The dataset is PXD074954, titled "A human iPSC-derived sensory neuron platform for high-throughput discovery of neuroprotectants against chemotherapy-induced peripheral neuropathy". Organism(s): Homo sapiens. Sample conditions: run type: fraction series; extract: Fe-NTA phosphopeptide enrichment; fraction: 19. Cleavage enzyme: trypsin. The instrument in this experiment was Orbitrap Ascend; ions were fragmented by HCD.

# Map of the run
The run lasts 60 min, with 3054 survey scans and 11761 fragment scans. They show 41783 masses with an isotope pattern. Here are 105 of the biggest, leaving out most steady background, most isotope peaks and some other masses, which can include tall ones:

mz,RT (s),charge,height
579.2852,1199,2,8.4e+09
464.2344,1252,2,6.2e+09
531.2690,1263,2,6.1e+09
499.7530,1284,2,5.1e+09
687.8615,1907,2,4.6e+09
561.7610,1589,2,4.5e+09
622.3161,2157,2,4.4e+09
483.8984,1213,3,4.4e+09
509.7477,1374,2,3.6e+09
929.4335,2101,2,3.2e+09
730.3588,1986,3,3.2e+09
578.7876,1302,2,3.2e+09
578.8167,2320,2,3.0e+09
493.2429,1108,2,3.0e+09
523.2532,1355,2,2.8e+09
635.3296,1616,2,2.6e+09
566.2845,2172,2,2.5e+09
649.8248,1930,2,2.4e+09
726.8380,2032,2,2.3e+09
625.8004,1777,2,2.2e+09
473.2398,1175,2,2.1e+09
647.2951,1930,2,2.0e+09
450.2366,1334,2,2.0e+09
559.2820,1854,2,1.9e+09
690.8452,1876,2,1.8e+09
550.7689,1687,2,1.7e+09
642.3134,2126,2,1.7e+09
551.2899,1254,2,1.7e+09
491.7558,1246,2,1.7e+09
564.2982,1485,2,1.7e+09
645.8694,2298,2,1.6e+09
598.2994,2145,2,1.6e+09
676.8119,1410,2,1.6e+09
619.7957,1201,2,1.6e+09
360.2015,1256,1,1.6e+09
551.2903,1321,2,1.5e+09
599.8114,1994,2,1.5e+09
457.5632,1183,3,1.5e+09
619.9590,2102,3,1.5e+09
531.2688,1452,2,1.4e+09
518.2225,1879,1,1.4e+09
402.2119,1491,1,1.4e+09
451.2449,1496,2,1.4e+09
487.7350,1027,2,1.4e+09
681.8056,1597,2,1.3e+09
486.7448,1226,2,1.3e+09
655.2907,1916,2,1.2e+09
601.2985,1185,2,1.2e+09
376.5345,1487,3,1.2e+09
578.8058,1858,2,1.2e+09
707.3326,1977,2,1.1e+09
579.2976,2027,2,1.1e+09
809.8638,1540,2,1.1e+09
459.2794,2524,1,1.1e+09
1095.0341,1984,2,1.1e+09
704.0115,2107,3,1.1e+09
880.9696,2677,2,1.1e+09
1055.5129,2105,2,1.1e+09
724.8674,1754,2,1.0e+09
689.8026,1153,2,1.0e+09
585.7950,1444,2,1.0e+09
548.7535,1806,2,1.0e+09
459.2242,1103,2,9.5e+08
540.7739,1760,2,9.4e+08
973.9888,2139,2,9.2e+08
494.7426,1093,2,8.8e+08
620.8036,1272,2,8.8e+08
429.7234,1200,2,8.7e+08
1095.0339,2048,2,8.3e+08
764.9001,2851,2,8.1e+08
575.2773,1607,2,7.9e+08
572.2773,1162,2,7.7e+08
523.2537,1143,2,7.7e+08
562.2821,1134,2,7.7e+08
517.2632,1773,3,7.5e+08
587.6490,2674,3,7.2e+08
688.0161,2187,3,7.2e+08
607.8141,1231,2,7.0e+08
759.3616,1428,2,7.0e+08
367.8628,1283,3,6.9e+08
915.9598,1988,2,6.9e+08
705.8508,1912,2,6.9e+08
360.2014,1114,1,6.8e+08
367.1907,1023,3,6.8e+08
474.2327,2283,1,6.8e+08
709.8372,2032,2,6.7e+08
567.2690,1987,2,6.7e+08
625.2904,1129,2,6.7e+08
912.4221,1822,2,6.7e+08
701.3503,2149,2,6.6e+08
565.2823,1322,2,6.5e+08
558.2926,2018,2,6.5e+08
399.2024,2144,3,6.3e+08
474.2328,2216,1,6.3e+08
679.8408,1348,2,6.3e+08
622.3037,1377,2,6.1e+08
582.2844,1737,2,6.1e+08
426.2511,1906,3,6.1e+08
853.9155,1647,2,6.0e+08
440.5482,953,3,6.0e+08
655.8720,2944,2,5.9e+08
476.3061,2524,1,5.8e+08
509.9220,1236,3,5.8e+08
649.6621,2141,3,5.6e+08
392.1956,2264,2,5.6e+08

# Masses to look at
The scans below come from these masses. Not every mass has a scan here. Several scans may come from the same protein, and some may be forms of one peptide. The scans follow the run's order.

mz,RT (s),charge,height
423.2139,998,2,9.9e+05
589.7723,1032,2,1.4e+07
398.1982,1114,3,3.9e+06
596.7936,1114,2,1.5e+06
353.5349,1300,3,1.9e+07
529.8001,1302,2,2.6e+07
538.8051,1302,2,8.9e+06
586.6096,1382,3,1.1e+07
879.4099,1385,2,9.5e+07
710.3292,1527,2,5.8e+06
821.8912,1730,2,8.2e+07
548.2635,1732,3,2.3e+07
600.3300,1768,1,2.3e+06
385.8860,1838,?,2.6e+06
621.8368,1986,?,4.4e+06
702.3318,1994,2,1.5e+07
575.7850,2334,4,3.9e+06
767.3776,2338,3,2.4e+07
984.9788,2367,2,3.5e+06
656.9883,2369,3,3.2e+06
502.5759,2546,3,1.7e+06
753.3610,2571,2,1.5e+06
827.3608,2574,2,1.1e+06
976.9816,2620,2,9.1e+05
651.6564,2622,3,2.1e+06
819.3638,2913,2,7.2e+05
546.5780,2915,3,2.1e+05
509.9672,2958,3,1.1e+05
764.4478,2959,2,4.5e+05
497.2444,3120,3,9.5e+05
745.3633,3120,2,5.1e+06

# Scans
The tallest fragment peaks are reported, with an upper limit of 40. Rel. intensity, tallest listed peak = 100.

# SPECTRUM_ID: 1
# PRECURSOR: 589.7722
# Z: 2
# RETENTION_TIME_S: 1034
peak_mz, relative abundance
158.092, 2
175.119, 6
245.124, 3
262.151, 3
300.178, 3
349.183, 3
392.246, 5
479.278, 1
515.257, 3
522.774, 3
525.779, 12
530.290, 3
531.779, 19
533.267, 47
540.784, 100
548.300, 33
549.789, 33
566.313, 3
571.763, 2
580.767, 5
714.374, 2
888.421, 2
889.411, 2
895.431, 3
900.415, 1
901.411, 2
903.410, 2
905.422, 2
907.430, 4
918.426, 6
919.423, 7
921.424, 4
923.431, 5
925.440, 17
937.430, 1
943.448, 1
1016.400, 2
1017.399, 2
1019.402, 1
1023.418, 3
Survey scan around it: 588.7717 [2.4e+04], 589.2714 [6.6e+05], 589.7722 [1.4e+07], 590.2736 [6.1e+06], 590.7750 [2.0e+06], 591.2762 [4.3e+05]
Match: [+304.2071]-SSS[+79.9663]PSSSR (prob. 90%)
From: Isoform 2 of Zinc finger Ran-binding domain-containing protein 2 (ZRANB2, O95218-2) (or a close relative)
Marked peaks: 158.092 [y1-NH3] | 175.119 [y1] | 245.124 [y2-NH3] | 262.151 [y2] | 349.183 [y3] | 392.246 [b1] | 479.278 [b2] | 515.257 [y5-H2O] | 533.267 [y5] | 540.784 [precursor-H3PO4²⁺] | 548.300 [b3-H3PO4] | 580.767 [precursor-H2O²⁺]

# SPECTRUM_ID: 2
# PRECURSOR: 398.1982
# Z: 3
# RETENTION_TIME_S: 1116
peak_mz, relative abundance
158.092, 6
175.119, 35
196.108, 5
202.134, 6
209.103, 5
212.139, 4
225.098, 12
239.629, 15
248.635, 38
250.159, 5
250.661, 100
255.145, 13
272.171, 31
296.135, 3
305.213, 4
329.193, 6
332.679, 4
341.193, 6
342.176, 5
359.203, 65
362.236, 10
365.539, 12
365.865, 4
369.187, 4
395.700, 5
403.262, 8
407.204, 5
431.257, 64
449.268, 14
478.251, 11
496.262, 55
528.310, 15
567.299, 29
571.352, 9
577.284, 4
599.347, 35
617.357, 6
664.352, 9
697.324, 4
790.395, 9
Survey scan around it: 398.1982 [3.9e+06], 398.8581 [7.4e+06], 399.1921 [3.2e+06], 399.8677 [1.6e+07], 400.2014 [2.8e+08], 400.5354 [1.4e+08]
Match: [+304.2071]-GS[+79.9663]PAHSPR (prob. 99%)
From: Transducin-like enhancer protein 4 (TLE4, Q04727)
Marked peaks: 158.092 [y1-NH3] | 175.119 [y1] | 209.103 [int(AH)] | 225.098 [int(HS)] | 239.629 [y4-H2O²⁺] | 248.635 [y4²⁺] | 255.145 [y2-NH3] | 272.171 [y2] | 296.135 [int(AHS)] | 305.213 [tag ion] | 332.679 [y6²⁺] | 341.193 [y3-H2O] | 342.176 [y3-NH3] | 359.203 [y3] | 362.236 [b1] | 365.539 [precursor-H3PO4³⁺] | 431.257 [b2-H3PO4] | 478.251 [y4-H2O] | 496.262 [y4] | 528.310 [b3-H3PO4] | 567.299 [y5] | 599.347 [b4-H3PO4] | 664.352 [y6] | 697.324 [b4]

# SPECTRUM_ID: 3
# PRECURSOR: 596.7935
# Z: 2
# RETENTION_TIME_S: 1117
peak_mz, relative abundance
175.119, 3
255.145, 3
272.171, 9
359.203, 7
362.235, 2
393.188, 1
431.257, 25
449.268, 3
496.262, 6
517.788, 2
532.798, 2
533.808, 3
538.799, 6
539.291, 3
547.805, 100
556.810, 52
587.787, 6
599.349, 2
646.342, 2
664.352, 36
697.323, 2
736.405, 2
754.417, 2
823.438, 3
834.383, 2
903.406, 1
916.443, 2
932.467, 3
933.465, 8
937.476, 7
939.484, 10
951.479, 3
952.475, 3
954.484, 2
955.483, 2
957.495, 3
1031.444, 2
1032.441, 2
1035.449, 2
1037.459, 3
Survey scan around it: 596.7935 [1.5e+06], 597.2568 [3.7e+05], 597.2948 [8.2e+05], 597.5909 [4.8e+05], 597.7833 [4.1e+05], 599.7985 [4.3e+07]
The same neutral mass as scan 2, at another charge and at about the same time. Shared peaks include that scan's b1, b4, y1, y2, y3, y4 and y6.
Match: [+304.2071]-GS[+79.9663]PAHSPR (prob. 99%)
From: Transducin-like enhancer protein 4 (TLE4, Q04727)
Marked peaks: 175.119 [y1] | 255.145 [y2-NH3] | 272.171 [y2] | 359.203 [y3] | 362.235 [b1] | 393.188 [int(PAHS)] | 431.257 [b2-H3PO4] | 496.262 [y4] | 547.805 [precursor-H3PO4²⁺] | 587.787 [precursor-H2O²⁺] | 599.349 [b4-H3PO4] | 646.342 [y6-H2O] | 664.352 [y6] | 697.323 [b4] | 736.405 [b5-H3PO4] | 823.438 [b6-H3PO4] | 834.383 [b5] | 903.406 [b6-H2O]

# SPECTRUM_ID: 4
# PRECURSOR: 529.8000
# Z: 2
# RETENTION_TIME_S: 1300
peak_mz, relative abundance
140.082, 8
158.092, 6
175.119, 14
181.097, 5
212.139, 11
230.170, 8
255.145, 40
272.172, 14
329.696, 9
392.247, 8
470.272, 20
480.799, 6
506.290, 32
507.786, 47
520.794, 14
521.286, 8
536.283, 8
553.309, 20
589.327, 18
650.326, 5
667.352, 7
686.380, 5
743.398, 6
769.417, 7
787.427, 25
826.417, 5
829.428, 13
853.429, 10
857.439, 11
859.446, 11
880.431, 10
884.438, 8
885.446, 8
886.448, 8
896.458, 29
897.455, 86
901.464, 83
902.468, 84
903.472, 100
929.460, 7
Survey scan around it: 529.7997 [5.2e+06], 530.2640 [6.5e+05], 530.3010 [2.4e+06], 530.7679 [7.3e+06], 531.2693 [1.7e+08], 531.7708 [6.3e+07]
Match: [+304.2071]-SNT[-18.0106]PTPR (prob. 90%)
From: Transducin-like enhancer protein 4 (TLE4, Q04727) (or a close relative)
Marked peaks: 158.092 [y1-NH3] | 175.119 [y1] | 255.145 [y2-NH3] | 272.172 [y2] | 392.247 [b1] | 470.272 [y4] | 506.290 [b2] | 520.794 [precursor-H2O²⁺] | 521.286 [precursor-NH3²⁺] | 536.283 [y5-NH3] | 553.309 [y5] | 589.327 [b3] | 650.326 [y6-NH3] | 667.352 [y6] | 686.380 [b4] | 769.417 [b5-H2O] | 787.427 [b5]

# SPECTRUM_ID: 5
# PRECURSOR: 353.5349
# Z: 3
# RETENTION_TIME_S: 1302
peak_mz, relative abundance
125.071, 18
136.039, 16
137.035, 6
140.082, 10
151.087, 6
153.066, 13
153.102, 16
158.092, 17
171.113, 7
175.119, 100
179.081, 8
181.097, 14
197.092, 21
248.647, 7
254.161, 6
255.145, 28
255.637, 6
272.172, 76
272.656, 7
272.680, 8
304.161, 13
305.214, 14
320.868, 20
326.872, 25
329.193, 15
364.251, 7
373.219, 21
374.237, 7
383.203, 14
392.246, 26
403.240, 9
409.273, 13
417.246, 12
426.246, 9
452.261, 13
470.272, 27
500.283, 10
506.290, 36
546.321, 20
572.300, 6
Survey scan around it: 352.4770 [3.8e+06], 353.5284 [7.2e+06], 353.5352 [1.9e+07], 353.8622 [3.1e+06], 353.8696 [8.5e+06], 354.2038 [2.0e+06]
Same neutral mass as scan 4, in a different charge state and at about the same time. The peaks in common include scan 4's b1, b2, y1, y2 and y4.
Match: [+304.2071]-SNT[-18.0106]PTPR (prob. 90%)
From: Transducin-like enhancer protein 4 (TLE4, Q04727) (or a close relative)
Marked peaks: 153.102 [int(T[-18.0106]P-CO)] | 158.092 [y1-NH3] | 175.119 [y1] | 181.097 [int(T[-18.0106]P)] | 254.161 [y2-H2O] | 255.145 [y2-NH3] | 272.172 [y2] | 305.214 [tag ion] | 364.251 [a1] | 373.219 [y3] | 392.246 [b1] | 452.261 [y4-H2O] | 470.272 [y4] | 506.290 [b2] | 572.300 [b3-NH3]

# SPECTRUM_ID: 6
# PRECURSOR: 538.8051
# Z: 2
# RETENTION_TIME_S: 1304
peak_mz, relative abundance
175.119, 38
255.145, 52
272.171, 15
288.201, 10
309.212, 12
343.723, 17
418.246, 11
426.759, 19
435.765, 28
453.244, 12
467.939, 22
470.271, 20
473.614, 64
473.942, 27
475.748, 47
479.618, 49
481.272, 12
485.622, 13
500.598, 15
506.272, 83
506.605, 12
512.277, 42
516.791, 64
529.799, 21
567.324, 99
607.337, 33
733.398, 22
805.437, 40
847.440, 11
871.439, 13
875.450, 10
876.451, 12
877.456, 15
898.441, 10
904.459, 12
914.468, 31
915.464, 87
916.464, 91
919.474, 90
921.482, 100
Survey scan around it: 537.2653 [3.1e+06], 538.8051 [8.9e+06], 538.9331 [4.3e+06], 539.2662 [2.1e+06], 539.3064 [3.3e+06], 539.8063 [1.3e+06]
Match: [+304.2071]-SNTPTPR (prob. 35%)
From: Transducin-like enhancer protein 4 (TLE4, Q04727) (or a close relative), if the peptide is right
Marked peaks: 175.119 [y1] | 255.145 [y2-NH3] | 272.171 [y2] | 453.244 [y4-NH3] | 470.271 [y4] | 529.799 [precursor-H2O²⁺] | 607.337 [b3] | 805.437 [b5]

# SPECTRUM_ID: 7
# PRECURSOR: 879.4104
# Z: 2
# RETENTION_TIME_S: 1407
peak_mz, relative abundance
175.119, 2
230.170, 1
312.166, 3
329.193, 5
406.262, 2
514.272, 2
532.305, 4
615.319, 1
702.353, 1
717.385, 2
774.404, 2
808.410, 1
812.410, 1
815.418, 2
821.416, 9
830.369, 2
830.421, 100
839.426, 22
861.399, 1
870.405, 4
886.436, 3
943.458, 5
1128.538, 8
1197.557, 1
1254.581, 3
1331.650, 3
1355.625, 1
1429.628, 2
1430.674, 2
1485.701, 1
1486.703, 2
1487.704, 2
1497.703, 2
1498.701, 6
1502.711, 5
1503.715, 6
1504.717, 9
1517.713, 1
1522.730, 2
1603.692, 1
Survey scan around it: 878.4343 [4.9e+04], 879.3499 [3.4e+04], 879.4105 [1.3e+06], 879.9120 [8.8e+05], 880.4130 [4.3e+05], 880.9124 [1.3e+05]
Match: [+304.2071]-TGS[+79.9663]GQGPSSTGQPGR (prob. 99%)
From: Protein AHNAK2 (AHNAK2, Q8IVF2)
Marked peaks: 175.119 [y1] | 312.166 [y3-NH3] | 329.193 [y3] | 406.262 [b1] | 514.272 [y5] | 532.305 [b3-H3PO4] | 615.319 [y6] | 702.353 [y7] | 717.385 [b5-H3PO4] | 774.404 [b6-H3PO4] | 830.421 [precursor-H3PO4²⁺] | 870.405 [precursor-H2O²⁺] | 886.436 [y9] | 943.458 [y10] | 1128.538 [y12] | 1197.557 [y13-H3PO4] | 1254.581 [y14-H3PO4] | 1331.650 [b12-H3PO4] | 1429.628 [b12]

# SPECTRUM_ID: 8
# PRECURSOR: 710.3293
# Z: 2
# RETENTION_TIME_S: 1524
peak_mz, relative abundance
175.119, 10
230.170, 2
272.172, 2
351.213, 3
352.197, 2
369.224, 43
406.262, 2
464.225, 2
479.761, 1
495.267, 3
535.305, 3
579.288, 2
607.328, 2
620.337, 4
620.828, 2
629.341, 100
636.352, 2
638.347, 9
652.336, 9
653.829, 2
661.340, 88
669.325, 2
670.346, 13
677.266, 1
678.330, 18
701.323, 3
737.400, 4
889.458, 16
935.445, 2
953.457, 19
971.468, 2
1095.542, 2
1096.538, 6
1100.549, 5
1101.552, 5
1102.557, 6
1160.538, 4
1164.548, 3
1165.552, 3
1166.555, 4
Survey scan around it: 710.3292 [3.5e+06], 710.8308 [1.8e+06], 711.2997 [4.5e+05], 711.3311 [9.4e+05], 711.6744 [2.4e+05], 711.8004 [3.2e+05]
Match: [+304.2071]-TETTM[+15.9949]S[+79.9663]PPR (prob. 99%)
From: Zinc finger protein 646 (ZNF646, O15015)
Marked peaks: 175.119 [y1] | 272.172 [y2] | 351.213 [y3-H2O] | 352.197 [y3-NH3] | 369.224 [y3] | 406.262 [b1] | 535.305 [b2] | 636.352 [b3] | 661.340 [precursor-H3PO4²⁺] | 678.330 [precursor-CH4SO²⁺] | 701.323 [precursor-H2O²⁺] | 737.400 [b4] | 953.457 [b6-H3PO4]

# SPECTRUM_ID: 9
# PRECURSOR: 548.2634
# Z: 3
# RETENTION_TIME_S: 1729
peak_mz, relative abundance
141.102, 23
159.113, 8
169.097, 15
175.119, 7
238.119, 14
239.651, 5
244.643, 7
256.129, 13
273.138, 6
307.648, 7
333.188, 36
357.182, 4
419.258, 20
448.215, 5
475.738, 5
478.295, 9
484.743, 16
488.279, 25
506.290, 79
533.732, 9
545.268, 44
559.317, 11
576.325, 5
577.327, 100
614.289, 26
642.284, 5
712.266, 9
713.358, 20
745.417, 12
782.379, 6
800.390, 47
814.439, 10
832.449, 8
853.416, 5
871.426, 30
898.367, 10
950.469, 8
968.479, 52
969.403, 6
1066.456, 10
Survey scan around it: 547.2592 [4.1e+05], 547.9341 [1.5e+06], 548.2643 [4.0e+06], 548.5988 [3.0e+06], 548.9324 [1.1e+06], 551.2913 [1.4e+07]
Match: [+304.2071]-NSAPASVS[+79.9663]PDGTR (prob. 99%)
From: Dedicator of cytokinesis protein 4 (DOCK4, Q8N1I0)
Marked peaks: 141.102 [int(AP-CO)] | 169.097 [int(AP)] | 175.119 [y1] | 238.119 [int(SAP-H2O)] | 256.129 [int(SAP)] | 273.138 [y5²⁺] | 307.648 [y6-H3PO4²⁺] | 333.188 [y3] | 357.182 [y7-H3PO4²⁺] | 419.258 [b1] | 448.215 [y4] | 478.295 [a2] | 484.743 [y10-H3PO4²⁺] | 488.279 [b2-H2O] | 506.290 [b2] | 533.732 [y10²⁺] | 545.268 [y5] | 559.317 [b3-H2O] | 577.327 [b3] | 614.289 [y6-H3PO4] | 712.266 [y6] | 713.358 [y7-H3PO4] | 745.417 [b5] | 800.390 [y8-H3PO4] | 814.439 [b6-H2O] | 832.449 [b6] | 871.426 [y9-H3PO4] | 898.367 [y8] | 968.479 [y10-H3PO4] | 969.403 [y9] | 1066.456 [y10]

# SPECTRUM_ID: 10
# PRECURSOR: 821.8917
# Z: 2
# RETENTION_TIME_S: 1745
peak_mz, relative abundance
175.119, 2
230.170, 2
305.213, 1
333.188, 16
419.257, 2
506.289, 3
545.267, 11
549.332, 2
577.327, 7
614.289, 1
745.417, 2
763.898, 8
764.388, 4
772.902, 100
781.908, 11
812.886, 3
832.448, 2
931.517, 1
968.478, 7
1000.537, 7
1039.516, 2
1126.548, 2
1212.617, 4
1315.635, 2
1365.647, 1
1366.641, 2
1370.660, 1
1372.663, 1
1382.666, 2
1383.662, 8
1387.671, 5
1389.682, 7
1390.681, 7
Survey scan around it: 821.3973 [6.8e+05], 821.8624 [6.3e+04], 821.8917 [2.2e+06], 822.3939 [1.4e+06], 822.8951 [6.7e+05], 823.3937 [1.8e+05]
Same neutral mass as scan 9, at another charge and at about the same time. Recurring here: scan 9's b1, b2, b3, b5, b6, y1, y3 and y5.
Match: [+304.2071]-NSAPASVS[+79.9663]PDGTR (prob. 99%)
From: Dedicator of cytokinesis protein 4 (DOCK4, Q8N1I0)
Marked peaks: 175.119 [y1] | 305.213 [tag ion] | 333.188 [y3] | 419.257 [b1] | 506.289 [b2] | 545.267 [y5] | 549.332 [a3] | 577.327 [b3] | 614.289 [y6-H3PO4] | 745.417 [b5] | 772.902 [precursor-H3PO4²⁺] | 812.886 [precursor-H2O²⁺] | 832.448 [b6] | 931.517 [b7] | 968.478 [y10-H3PO4] | 1000.537 [b8-H3PO4] | 1039.516 [y11-H3PO4] | 1126.548 [y12-H3PO4] | 1212.617 [b10-H3PO4]

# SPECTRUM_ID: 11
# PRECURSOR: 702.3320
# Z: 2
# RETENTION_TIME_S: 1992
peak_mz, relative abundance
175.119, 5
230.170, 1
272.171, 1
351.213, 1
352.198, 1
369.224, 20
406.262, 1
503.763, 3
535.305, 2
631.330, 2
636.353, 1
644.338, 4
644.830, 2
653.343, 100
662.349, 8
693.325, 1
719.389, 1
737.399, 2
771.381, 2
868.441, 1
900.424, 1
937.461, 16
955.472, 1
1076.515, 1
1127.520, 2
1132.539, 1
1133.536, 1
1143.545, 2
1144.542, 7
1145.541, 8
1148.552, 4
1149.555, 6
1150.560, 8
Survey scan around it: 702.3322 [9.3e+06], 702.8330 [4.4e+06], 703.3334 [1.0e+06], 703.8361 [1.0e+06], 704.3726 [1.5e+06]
Against scan 8, the neutral mass is about 15.99 Da lighter. Shared peaks include that scan's b1, b2, b3, b4, y1, y2 and y3.
Match: [+304.2071]-TETTMS[+79.9663]PPR (prob. 99%)
From: Zinc finger protein 646 (ZNF646, O15015)
Marked peaks: 175.119 [y1] | 272.171 [y2] | 351.213 [y3-H2O] | 352.198 [y3-NH3] | 369.224 [y3] | 406.262 [b1] | 535.305 [b2] | 636.353 [b3] | 653.343 [precursor-H3PO4²⁺] | 693.325 [precursor-H2O²⁺] | 719.389 [b4-H2O] | 737.399 [b4] | 771.381 [y7-H3PO4] | 868.441 [b5] | 900.424 [y8-H3PO4] | 937.461 [b6-H3PO4]

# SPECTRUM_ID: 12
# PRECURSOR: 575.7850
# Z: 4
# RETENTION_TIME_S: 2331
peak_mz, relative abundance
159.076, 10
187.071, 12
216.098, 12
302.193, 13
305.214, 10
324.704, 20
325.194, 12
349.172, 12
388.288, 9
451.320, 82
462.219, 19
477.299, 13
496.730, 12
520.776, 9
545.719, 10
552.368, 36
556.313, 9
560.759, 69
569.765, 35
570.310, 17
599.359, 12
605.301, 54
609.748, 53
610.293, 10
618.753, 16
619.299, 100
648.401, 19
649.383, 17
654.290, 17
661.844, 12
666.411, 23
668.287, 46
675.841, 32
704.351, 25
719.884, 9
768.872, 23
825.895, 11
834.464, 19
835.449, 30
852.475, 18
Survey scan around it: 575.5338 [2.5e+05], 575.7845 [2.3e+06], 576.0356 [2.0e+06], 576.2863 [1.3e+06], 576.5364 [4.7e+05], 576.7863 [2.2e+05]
Match: [+304.2071]-S[+79.9663]RS[+79.9663]PESQVIGENTK[+304.2071] (prob. 98%)
From: Isoform 2 of Zinc finger Ran-binding domain-containing protein 2 (ZRANB2, O95218-2)
Marked peaks: 159.076 [int(GE-CO)] | 187.071 [int(GE)] | 216.098 [int(SQ)] | 305.214 [tag ion] | 324.704 [y3-H2O²⁺] | 325.194 [y3-NH3²⁺] | 349.172 [b3-H3PO4²⁺] | 451.320 [y1] | 462.219 [b5-H3PO4²⁺] | 545.719 [b6-H2O²⁺] | 552.368 [y2] | 569.765 [b7-H3PO4²⁺] | 609.748 [b7-H2O²⁺] | 618.753 [b7²⁺] | 619.299 [b8-H3PO4²⁺] | 648.401 [y3-H2O] | 649.383 [y3-NH3] | 666.411 [y3] | 668.287 [b8²⁺] | 675.841 [b9-H3PO4²⁺] | 704.351 [b10-H3PO4²⁺] | 768.872 [b11-H3PO4²⁺] | 825.895 [b12-H3PO4²⁺] | 834.464 [y5-H2O] | 835.449 [y5-NH3] | 852.475 [y5]

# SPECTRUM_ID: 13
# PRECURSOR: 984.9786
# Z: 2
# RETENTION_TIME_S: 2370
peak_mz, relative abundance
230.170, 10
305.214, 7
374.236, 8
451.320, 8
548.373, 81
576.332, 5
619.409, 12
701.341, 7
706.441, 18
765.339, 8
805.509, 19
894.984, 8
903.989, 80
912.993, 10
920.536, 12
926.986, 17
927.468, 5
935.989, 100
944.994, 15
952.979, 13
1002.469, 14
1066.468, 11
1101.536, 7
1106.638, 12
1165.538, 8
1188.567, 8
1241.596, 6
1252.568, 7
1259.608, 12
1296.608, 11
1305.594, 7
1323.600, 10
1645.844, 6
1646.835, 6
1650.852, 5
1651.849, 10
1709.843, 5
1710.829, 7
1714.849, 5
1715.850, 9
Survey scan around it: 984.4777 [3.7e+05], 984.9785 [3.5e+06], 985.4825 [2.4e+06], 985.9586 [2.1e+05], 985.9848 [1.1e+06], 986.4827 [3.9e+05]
Match: [+304.2071]-S[+79.9663]M[+15.9949]EDSVDVSAPK[+304.2071] (prob. 99%)
From: Protein AHNAK2 (AHNAK2, Q8IVF2)
Marked peaks: 305.214 [tag ion] | 451.320 [y1] | 548.373 [y2] | 619.409 [y3] | 706.441 [y4] | 765.339 [b4-H3PO4] | 805.509 [y5] | 920.536 [y6] | 935.989 [precursor-H3PO4²⁺] | 952.979 [precursor-CH4SO²⁺] | 1066.468 [b7-H3PO4] | 1106.638 [y8] | 1165.538 [b8-H3PO4] | 1252.568 [b9-H3PO4] | 1323.600 [b10-H3PO4]

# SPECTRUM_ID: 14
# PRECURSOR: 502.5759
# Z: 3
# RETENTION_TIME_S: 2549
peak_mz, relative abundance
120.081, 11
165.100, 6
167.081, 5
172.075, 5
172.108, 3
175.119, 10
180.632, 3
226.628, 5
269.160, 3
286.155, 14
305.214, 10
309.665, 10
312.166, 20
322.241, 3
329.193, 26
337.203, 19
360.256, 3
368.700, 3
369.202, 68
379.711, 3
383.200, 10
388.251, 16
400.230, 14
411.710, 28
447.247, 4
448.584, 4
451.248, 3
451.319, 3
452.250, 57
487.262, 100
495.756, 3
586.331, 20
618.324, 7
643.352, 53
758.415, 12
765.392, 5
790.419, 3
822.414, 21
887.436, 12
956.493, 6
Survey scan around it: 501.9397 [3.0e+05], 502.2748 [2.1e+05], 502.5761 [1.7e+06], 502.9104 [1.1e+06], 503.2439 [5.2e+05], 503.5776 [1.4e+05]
Match: [+304.2071]-M[+15.9949]PS[+79.9663]FGVSAPGR (prob. 99%)
From: Protein AHNAK2 (AHNAK2, Q8IVF2)
Marked peaks: 120.081 [imm(F)] | 165.100 [y3²⁺] | 175.119 [y1] | 305.214 [tag ion] | 312.166 [y3-NH3] | 329.193 [y3] | 383.200 [y4-NH3] | 400.230 [y4] | 452.250 [b1] | 487.262 [y5] | 586.331 [y6] | 618.324 [b3-H3PO4] | 643.352 [y7] | 765.392 [b4-H3PO4] | 790.419 [y8] | 822.414 [b5-H3PO4] | 956.493 [y10-H3PO4]

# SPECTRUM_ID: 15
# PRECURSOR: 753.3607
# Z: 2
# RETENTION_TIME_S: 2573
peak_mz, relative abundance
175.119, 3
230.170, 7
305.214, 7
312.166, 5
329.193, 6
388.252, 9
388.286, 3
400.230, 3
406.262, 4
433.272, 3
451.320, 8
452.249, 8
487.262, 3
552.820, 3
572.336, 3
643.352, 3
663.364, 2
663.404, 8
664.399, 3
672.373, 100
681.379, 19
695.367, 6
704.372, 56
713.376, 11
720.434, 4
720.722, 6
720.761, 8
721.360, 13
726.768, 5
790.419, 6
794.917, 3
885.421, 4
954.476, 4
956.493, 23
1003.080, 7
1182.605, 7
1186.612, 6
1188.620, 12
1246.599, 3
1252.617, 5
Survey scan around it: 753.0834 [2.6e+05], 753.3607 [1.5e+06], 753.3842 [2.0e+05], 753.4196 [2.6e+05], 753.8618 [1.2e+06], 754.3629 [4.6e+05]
The same neutral mass as scan 14, at another charge and at about the same time. Recurring here: scan 14's b1, y1, y3, y4, y5, y7 and y8.
Match: [+304.2071]-M[+15.9949]PS[+79.9663]FGVSAPGR (prob. 99%)
From: Protein AHNAK2 (AHNAK2, Q8IVF2)
Marked peaks: 175.119 [y1] | 305.214 [tag ion] | 312.166 [y3-NH3] | 329.193 [y3] | 400.230 [y4] | 452.249 [b1] | 487.262 [y5] | 643.352 [y7] | 704.372 [precursor-H3PO4²⁺] | 721.360 [precursor-CH4SO²⁺] | 790.419 [y8] | 956.493 [y10-H3PO4]

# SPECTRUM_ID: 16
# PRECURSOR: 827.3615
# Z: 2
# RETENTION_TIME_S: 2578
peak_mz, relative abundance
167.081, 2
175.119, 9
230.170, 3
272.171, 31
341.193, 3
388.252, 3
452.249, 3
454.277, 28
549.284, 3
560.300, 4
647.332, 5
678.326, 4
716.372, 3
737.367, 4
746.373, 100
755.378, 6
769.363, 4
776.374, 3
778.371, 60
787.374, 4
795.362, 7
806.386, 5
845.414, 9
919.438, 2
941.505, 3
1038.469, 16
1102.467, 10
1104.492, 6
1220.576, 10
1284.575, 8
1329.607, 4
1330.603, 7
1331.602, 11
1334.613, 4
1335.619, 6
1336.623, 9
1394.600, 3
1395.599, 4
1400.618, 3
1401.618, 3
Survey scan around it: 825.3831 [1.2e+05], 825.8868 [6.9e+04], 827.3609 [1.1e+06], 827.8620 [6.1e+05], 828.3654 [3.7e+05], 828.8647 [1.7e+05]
Match: [+304.2071]-M[+15.9949]GSDEFDIS[+79.9663]PR (prob. 99%)
From: MAX gene-associated protein (MGA, Q8IWI9)
Marked peaks: 175.119 [y1] | 272.171 [y2] | 341.193 [y3-H3PO4] | 452.249 [b1] | 454.277 [y4-H3PO4] | 647.332 [b4-CH4SO] | 716.372 [y6-H3PO4] | 776.374 [b5-CH4SO] | 778.371 [precursor-H3PO4²⁺] | 795.362 [precursor-CH4SO²⁺] | 845.414 [y7-H3PO4] | 1038.469 [b7-CH4SO] | 1102.467 [b7] | 1104.492 [y10-H3PO4] | 1284.575 [b9-H3PO4]

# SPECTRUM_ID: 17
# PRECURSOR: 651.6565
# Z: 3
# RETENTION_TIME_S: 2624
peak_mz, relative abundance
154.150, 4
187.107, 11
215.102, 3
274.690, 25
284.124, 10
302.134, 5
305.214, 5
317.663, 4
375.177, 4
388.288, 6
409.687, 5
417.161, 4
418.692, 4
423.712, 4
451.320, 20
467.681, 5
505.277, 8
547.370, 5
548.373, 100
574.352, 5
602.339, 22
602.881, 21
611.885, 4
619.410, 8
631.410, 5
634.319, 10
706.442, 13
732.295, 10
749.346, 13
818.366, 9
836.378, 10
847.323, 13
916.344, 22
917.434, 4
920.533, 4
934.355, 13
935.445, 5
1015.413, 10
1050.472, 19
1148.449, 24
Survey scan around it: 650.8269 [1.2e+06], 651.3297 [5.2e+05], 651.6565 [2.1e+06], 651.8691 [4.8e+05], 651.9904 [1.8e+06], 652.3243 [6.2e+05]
Against scan 13, the neutral mass is about 15.99 Da lighter. Shared peaks include that scan's y1, y2, y3, y4 and y6.
Match: [+304.2071]-S[+79.9663]MEDSVDVSAPK[+304.2071] (prob. 99%)
From: Protein AHNAK2 (AHNAK2, Q8IVF2)
Marked peaks: 187.107 [int(SV)] | 215.102 [int(VD)] | 274.690 [y2²⁺] | 284.124 [int(DSV-H2O)] | 302.134 [int(DSV)] | 305.214 [tag ion] | 417.161 [int(DSVD)] | 451.320 [y1] | 505.277 [b2-H3PO4] | 548.373 [y2] | 619.410 [y3] | 634.319 [b3-H3PO4] | 706.442 [y4] | 732.295 [b3] | 749.346 [b4-H3PO4] | 836.378 [b5-H3PO4] | 847.323 [b4] | 916.344 [b5-H2O] | 920.533 [y6] | 934.355 [b5] | 935.445 [b6-H3PO4] | 1015.413 [b6-H2O] | 1050.472 [b7-H3PO4] | 1148.449 [b7]

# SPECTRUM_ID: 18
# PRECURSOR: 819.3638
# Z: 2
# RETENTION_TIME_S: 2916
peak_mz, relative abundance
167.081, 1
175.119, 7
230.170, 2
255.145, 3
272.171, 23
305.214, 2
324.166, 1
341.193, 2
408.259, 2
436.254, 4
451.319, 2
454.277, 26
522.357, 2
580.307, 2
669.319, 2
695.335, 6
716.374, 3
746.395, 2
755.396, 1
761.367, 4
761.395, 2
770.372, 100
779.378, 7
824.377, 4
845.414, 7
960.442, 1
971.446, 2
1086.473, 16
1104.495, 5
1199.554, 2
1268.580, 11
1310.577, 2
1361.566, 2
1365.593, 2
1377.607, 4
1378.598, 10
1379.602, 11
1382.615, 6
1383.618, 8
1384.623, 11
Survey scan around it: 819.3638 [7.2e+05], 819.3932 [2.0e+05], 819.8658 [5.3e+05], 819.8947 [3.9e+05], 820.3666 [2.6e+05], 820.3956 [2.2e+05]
Against scan 16, this peptide measures about 16.00 Da lighter. Shared peaks include that scan's y1 and y2. Moved by the same mass: that scan's b1 to 436.254, b7 to 1086.473.
Match: [+304.2071]-MGSDEFDIS[+79.9663]PR (prob. 99%)
From: MAX gene-associated protein (MGA, Q8IWI9)
Marked peaks: 175.119 [y1] | 255.145 [y2-NH3] | 272.171 [y2] | 305.214 [tag ion] | 341.193 [y3-H3PO4] | 408.259 [a1] | 436.254 [b1] | 454.277 [y4-H3PO4] | 580.307 [b3] | 695.335 [b4] | 716.374 [y6-H3PO4] | 770.372 [precursor-H3PO4²⁺] | 824.377 [b5] | 845.414 [y7-H3PO4] | 960.442 [y8-H3PO4] | 971.446 [b6] | 1086.473 [b7] | 1104.495 [y10-H3PO4] | 1199.554 [b8] | 1268.580 [b9-H3PO4]

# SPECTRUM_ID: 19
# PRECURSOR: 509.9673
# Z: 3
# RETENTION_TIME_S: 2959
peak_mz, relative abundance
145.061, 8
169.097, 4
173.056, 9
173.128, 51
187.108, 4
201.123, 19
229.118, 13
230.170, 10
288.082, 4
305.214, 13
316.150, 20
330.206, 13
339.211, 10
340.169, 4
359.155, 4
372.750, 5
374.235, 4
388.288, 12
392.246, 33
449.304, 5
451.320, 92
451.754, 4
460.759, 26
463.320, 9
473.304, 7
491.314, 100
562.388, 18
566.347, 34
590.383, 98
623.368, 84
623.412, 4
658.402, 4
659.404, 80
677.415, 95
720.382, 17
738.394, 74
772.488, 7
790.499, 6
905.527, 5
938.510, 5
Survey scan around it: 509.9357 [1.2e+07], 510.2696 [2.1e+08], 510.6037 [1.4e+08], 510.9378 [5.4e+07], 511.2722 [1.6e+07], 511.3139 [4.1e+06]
Match: [+304.2071]-SVVSLDGDK[+304.2071] (prob. 99%)
From: Fatty acid-binding protein, brain (FABP7, O15540)
Marked peaks: 145.061 [int(DG-CO)] | 169.097 [int(VS-H2O)] | 173.056 [int(DG)] | 173.128 [int(SL-CO)] | 187.108 [int(VS)] | 201.123 [int(SL)] | 229.118 [int(LD)] | 288.082 [int(DGD)] | 305.214 [tag ion] | 316.150 [int(SLD)] | 392.246 [b1] | 451.320 [y1] | 463.320 [a2] | 473.304 [b2-H2O] | 491.314 [b2] | 562.388 [a3] | 566.347 [y2] | 590.383 [b3] | 623.368 [y3] | 659.404 [b4-H2O] | 677.415 [b4] | 720.382 [y4-H2O] | 738.394 [y4] | 772.488 [b5-H2O] | 790.499 [b5] | 905.527 [b6] | 938.510 [y6]

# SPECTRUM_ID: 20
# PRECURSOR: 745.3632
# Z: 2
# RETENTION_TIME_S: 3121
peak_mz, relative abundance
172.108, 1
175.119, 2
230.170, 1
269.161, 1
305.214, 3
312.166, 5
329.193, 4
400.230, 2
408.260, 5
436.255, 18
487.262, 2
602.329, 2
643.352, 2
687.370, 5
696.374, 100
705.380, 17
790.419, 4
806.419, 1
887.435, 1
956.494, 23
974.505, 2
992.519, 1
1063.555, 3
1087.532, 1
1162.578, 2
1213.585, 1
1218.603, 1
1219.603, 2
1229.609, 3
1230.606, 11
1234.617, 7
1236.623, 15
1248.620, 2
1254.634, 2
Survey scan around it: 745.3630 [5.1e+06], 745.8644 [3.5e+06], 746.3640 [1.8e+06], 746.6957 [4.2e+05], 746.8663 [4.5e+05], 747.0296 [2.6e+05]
Against scan 14, this peptide measures about 15.99 Da lighter. Recurring here: scan 14's y1, y3, y4, y5, y7 and y8. Shifted by that mass: that scan's b1 to 436.255.
Match: [+304.2071]-MPS[+79.9663]FGVSAPGR (prob. 99%)
From: Protein AHNAK2 (AHNAK2, Q8IVF2)
Marked peaks: 175.119 [y1] | 305.214 [tag ion] | 312.166 [y3-NH3] | 329.193 [y3] | 400.230 [y4] | 408.260 [a1] | 436.255 [b1] | 487.262 [y5] | 602.329 [b3-H3PO4] | 643.352 [y7] | 696.374 [precursor-H3PO4²⁺] | 790.419 [y8] | 806.419 [b5-H3PO4] | 956.494 [y10-H3PO4] | 992.519 [b7-H3PO4] | 1063.555 [b8-H3PO4]

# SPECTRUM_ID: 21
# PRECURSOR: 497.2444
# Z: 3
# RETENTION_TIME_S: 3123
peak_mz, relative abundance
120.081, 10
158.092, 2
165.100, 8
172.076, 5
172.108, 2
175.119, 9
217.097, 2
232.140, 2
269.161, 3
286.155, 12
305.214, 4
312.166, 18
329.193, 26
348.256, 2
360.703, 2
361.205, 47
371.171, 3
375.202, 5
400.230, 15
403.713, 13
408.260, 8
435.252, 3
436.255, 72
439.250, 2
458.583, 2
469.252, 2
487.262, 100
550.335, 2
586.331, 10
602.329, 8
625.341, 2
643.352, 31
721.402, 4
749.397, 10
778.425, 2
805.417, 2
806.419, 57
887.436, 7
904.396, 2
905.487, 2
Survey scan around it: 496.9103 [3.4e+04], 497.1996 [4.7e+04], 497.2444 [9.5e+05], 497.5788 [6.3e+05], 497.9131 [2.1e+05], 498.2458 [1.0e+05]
The same neutral mass as scan 20, at another charge and at about the same time. Recurring here: that scan's b1, y1, y3, y4, y5 and y7.
Match: [+304.2071]-MPS[+79.9663]FGVSAPGR (prob. 99%)
From: Protein AHNAK2 (AHNAK2, Q8IVF2)
Marked peaks: 120.081 [imm(F)] | 158.092 [y1-NH3] | 165.100 [y3²⁺] | 175.119 [y1] | 232.140 [y2] | 305.214 [tag ion] | 312.166 [y3-NH3] | 329.193 [y3] | 400.230 [y4] | 408.260 [a1] | 436.255 [b1] | 469.252 [y5-H2O] | 487.262 [y5] | 586.331 [y6] | 602.329 [b3-H3PO4] | 625.341 [y7-H2O] | 643.352 [y7] | 749.397 [b4-H3PO4] | 806.419 [b5-H3PO4] | 904.396 [b5] | 905.487 [b6-H3PO4]

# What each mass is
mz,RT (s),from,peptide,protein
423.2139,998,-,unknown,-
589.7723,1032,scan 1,[+304.2071]-SSS[+79.9663]PSSSR,ZRANB2 (or a close relative)
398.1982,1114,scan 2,[+304.2071]-GS[+79.9663]PAHSPR,TLE4
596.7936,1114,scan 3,[+304.2071]-GS[+79.9663]PAHSPR,TLE4
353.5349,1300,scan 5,[+304.2071]-SNT[-18.0106]PTPR,TLE4 (or a close relative)
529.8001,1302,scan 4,[+304.2071]-SNT[-18.0106]PTPR,TLE4 (or a close relative)
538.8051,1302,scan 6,[+304.2071]-SNTPTPR (only a guess),"TLE4 (or a close relative), if the peptide is right"
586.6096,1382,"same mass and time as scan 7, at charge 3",[+304.2071]-TGS[+79.9663]GQGPSSTGQPGR,AHNAK2
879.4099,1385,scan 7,[+304.2071]-TGS[+79.9663]GQGPSSTGQPGR,AHNAK2
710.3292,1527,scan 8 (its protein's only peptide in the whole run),[+304.2071]-TETTM[+15.9949]S[+79.9663]PPR,ZNF646 (rests on one peptide)
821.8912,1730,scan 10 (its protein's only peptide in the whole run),[+304.2071]-NSAPASVS[+79.9663]PDGTR,DOCK4 (rests on one peptide)
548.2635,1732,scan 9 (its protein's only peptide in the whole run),[+304.2071]-NSAPASVS[+79.9663]PDGTR,DOCK4 (rests on one peptide)
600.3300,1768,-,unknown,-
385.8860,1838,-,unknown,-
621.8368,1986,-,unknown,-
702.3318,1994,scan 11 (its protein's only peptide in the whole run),[+304.2071]-TETTMS[+79.9663]PPR,ZNF646 (rests on one peptide)
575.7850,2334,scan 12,[+304.2071]-S[+79.9663]RS[+79.9663]PESQVIGENTK[+304.2071],ZRANB2
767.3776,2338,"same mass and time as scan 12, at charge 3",[+304.2071]-S[+79.9663]RS[+79.9663]PESQVIGENTK[+304.2071],ZRANB2
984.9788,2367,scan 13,[+304.2071]-S[+79.9663]M[+15.9949]EDSVDVSAPK[+304.2071],AHNAK2
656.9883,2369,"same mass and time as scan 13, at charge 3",[+304.2071]-S[+79.9663]M[+15.9949]EDSVDVSAPK[+304.2071],AHNAK2
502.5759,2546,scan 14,[+304.2071]-M[+15.9949]PS[+79.9663]FGVSAPGR,AHNAK2
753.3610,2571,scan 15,[+304.2071]-M[+15.9949]PS[+79.9663]FGVSAPGR,AHNAK2
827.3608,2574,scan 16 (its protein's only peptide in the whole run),[+304.2071]-M[+15.9949]GSDEFDIS[+79.9663]PR,MGA (rests on one peptide)
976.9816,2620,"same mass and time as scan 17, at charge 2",[+304.2071]-S[+79.9663]MEDSVDVSAPK[+304.2071],AHNAK2
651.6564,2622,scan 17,[+304.2071]-S[+79.9663]MEDSVDVSAPK[+304.2071],AHNAK2
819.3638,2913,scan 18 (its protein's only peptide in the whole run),[+304.2071]-MGSDEFDIS[+79.9663]PR,MGA (rests on one peptide)
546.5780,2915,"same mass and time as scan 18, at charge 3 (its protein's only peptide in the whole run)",[+304.2071]-MGSDEFDIS[+79.9663]PR,MGA (rests on one peptide)
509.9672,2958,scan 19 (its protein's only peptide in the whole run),[+304.2071]-SVVSLDGDK[+304.2071],FABP7 (rests on one peptide)
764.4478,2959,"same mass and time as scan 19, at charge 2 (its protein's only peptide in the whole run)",[+304.2071]-SVVSLDGDK[+304.2071],FABP7 (rests on one peptide)
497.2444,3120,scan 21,[+304.2071]-MPS[+79.9663]FGVSAPGR,AHNAK2
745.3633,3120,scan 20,[+304.2071]-MPS[+79.9663]FGVSAPGR,AHNAK2

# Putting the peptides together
- Scans 1 and 12: 2 peptides of Isoform 2 of Zinc finger Ran-binding domain-containing protein 2 (ZRANB2, O95218-2). These scans cover residues 217-224 and 305-318 of its 320 residues. 1 of the peptides could also come from a close relative.
- Scans 2, 3, 4 and 5: 2 peptides of Transducin-like enhancer protein 4 (TLE4, Q04727). These scans cover residues 268-275 and 323-329 of its 773 residues. 1 of the peptides could also come from a close relative. Scan 6 may belong here too.
- Scans 7, 13, 14, 15, 17, 20 and 21: 3 peptides of Protein AHNAK2 (AHNAK2, Q8IVF2). These scans cover residues 330-344, 851-862 and 1995-2005 of its 5795 residues.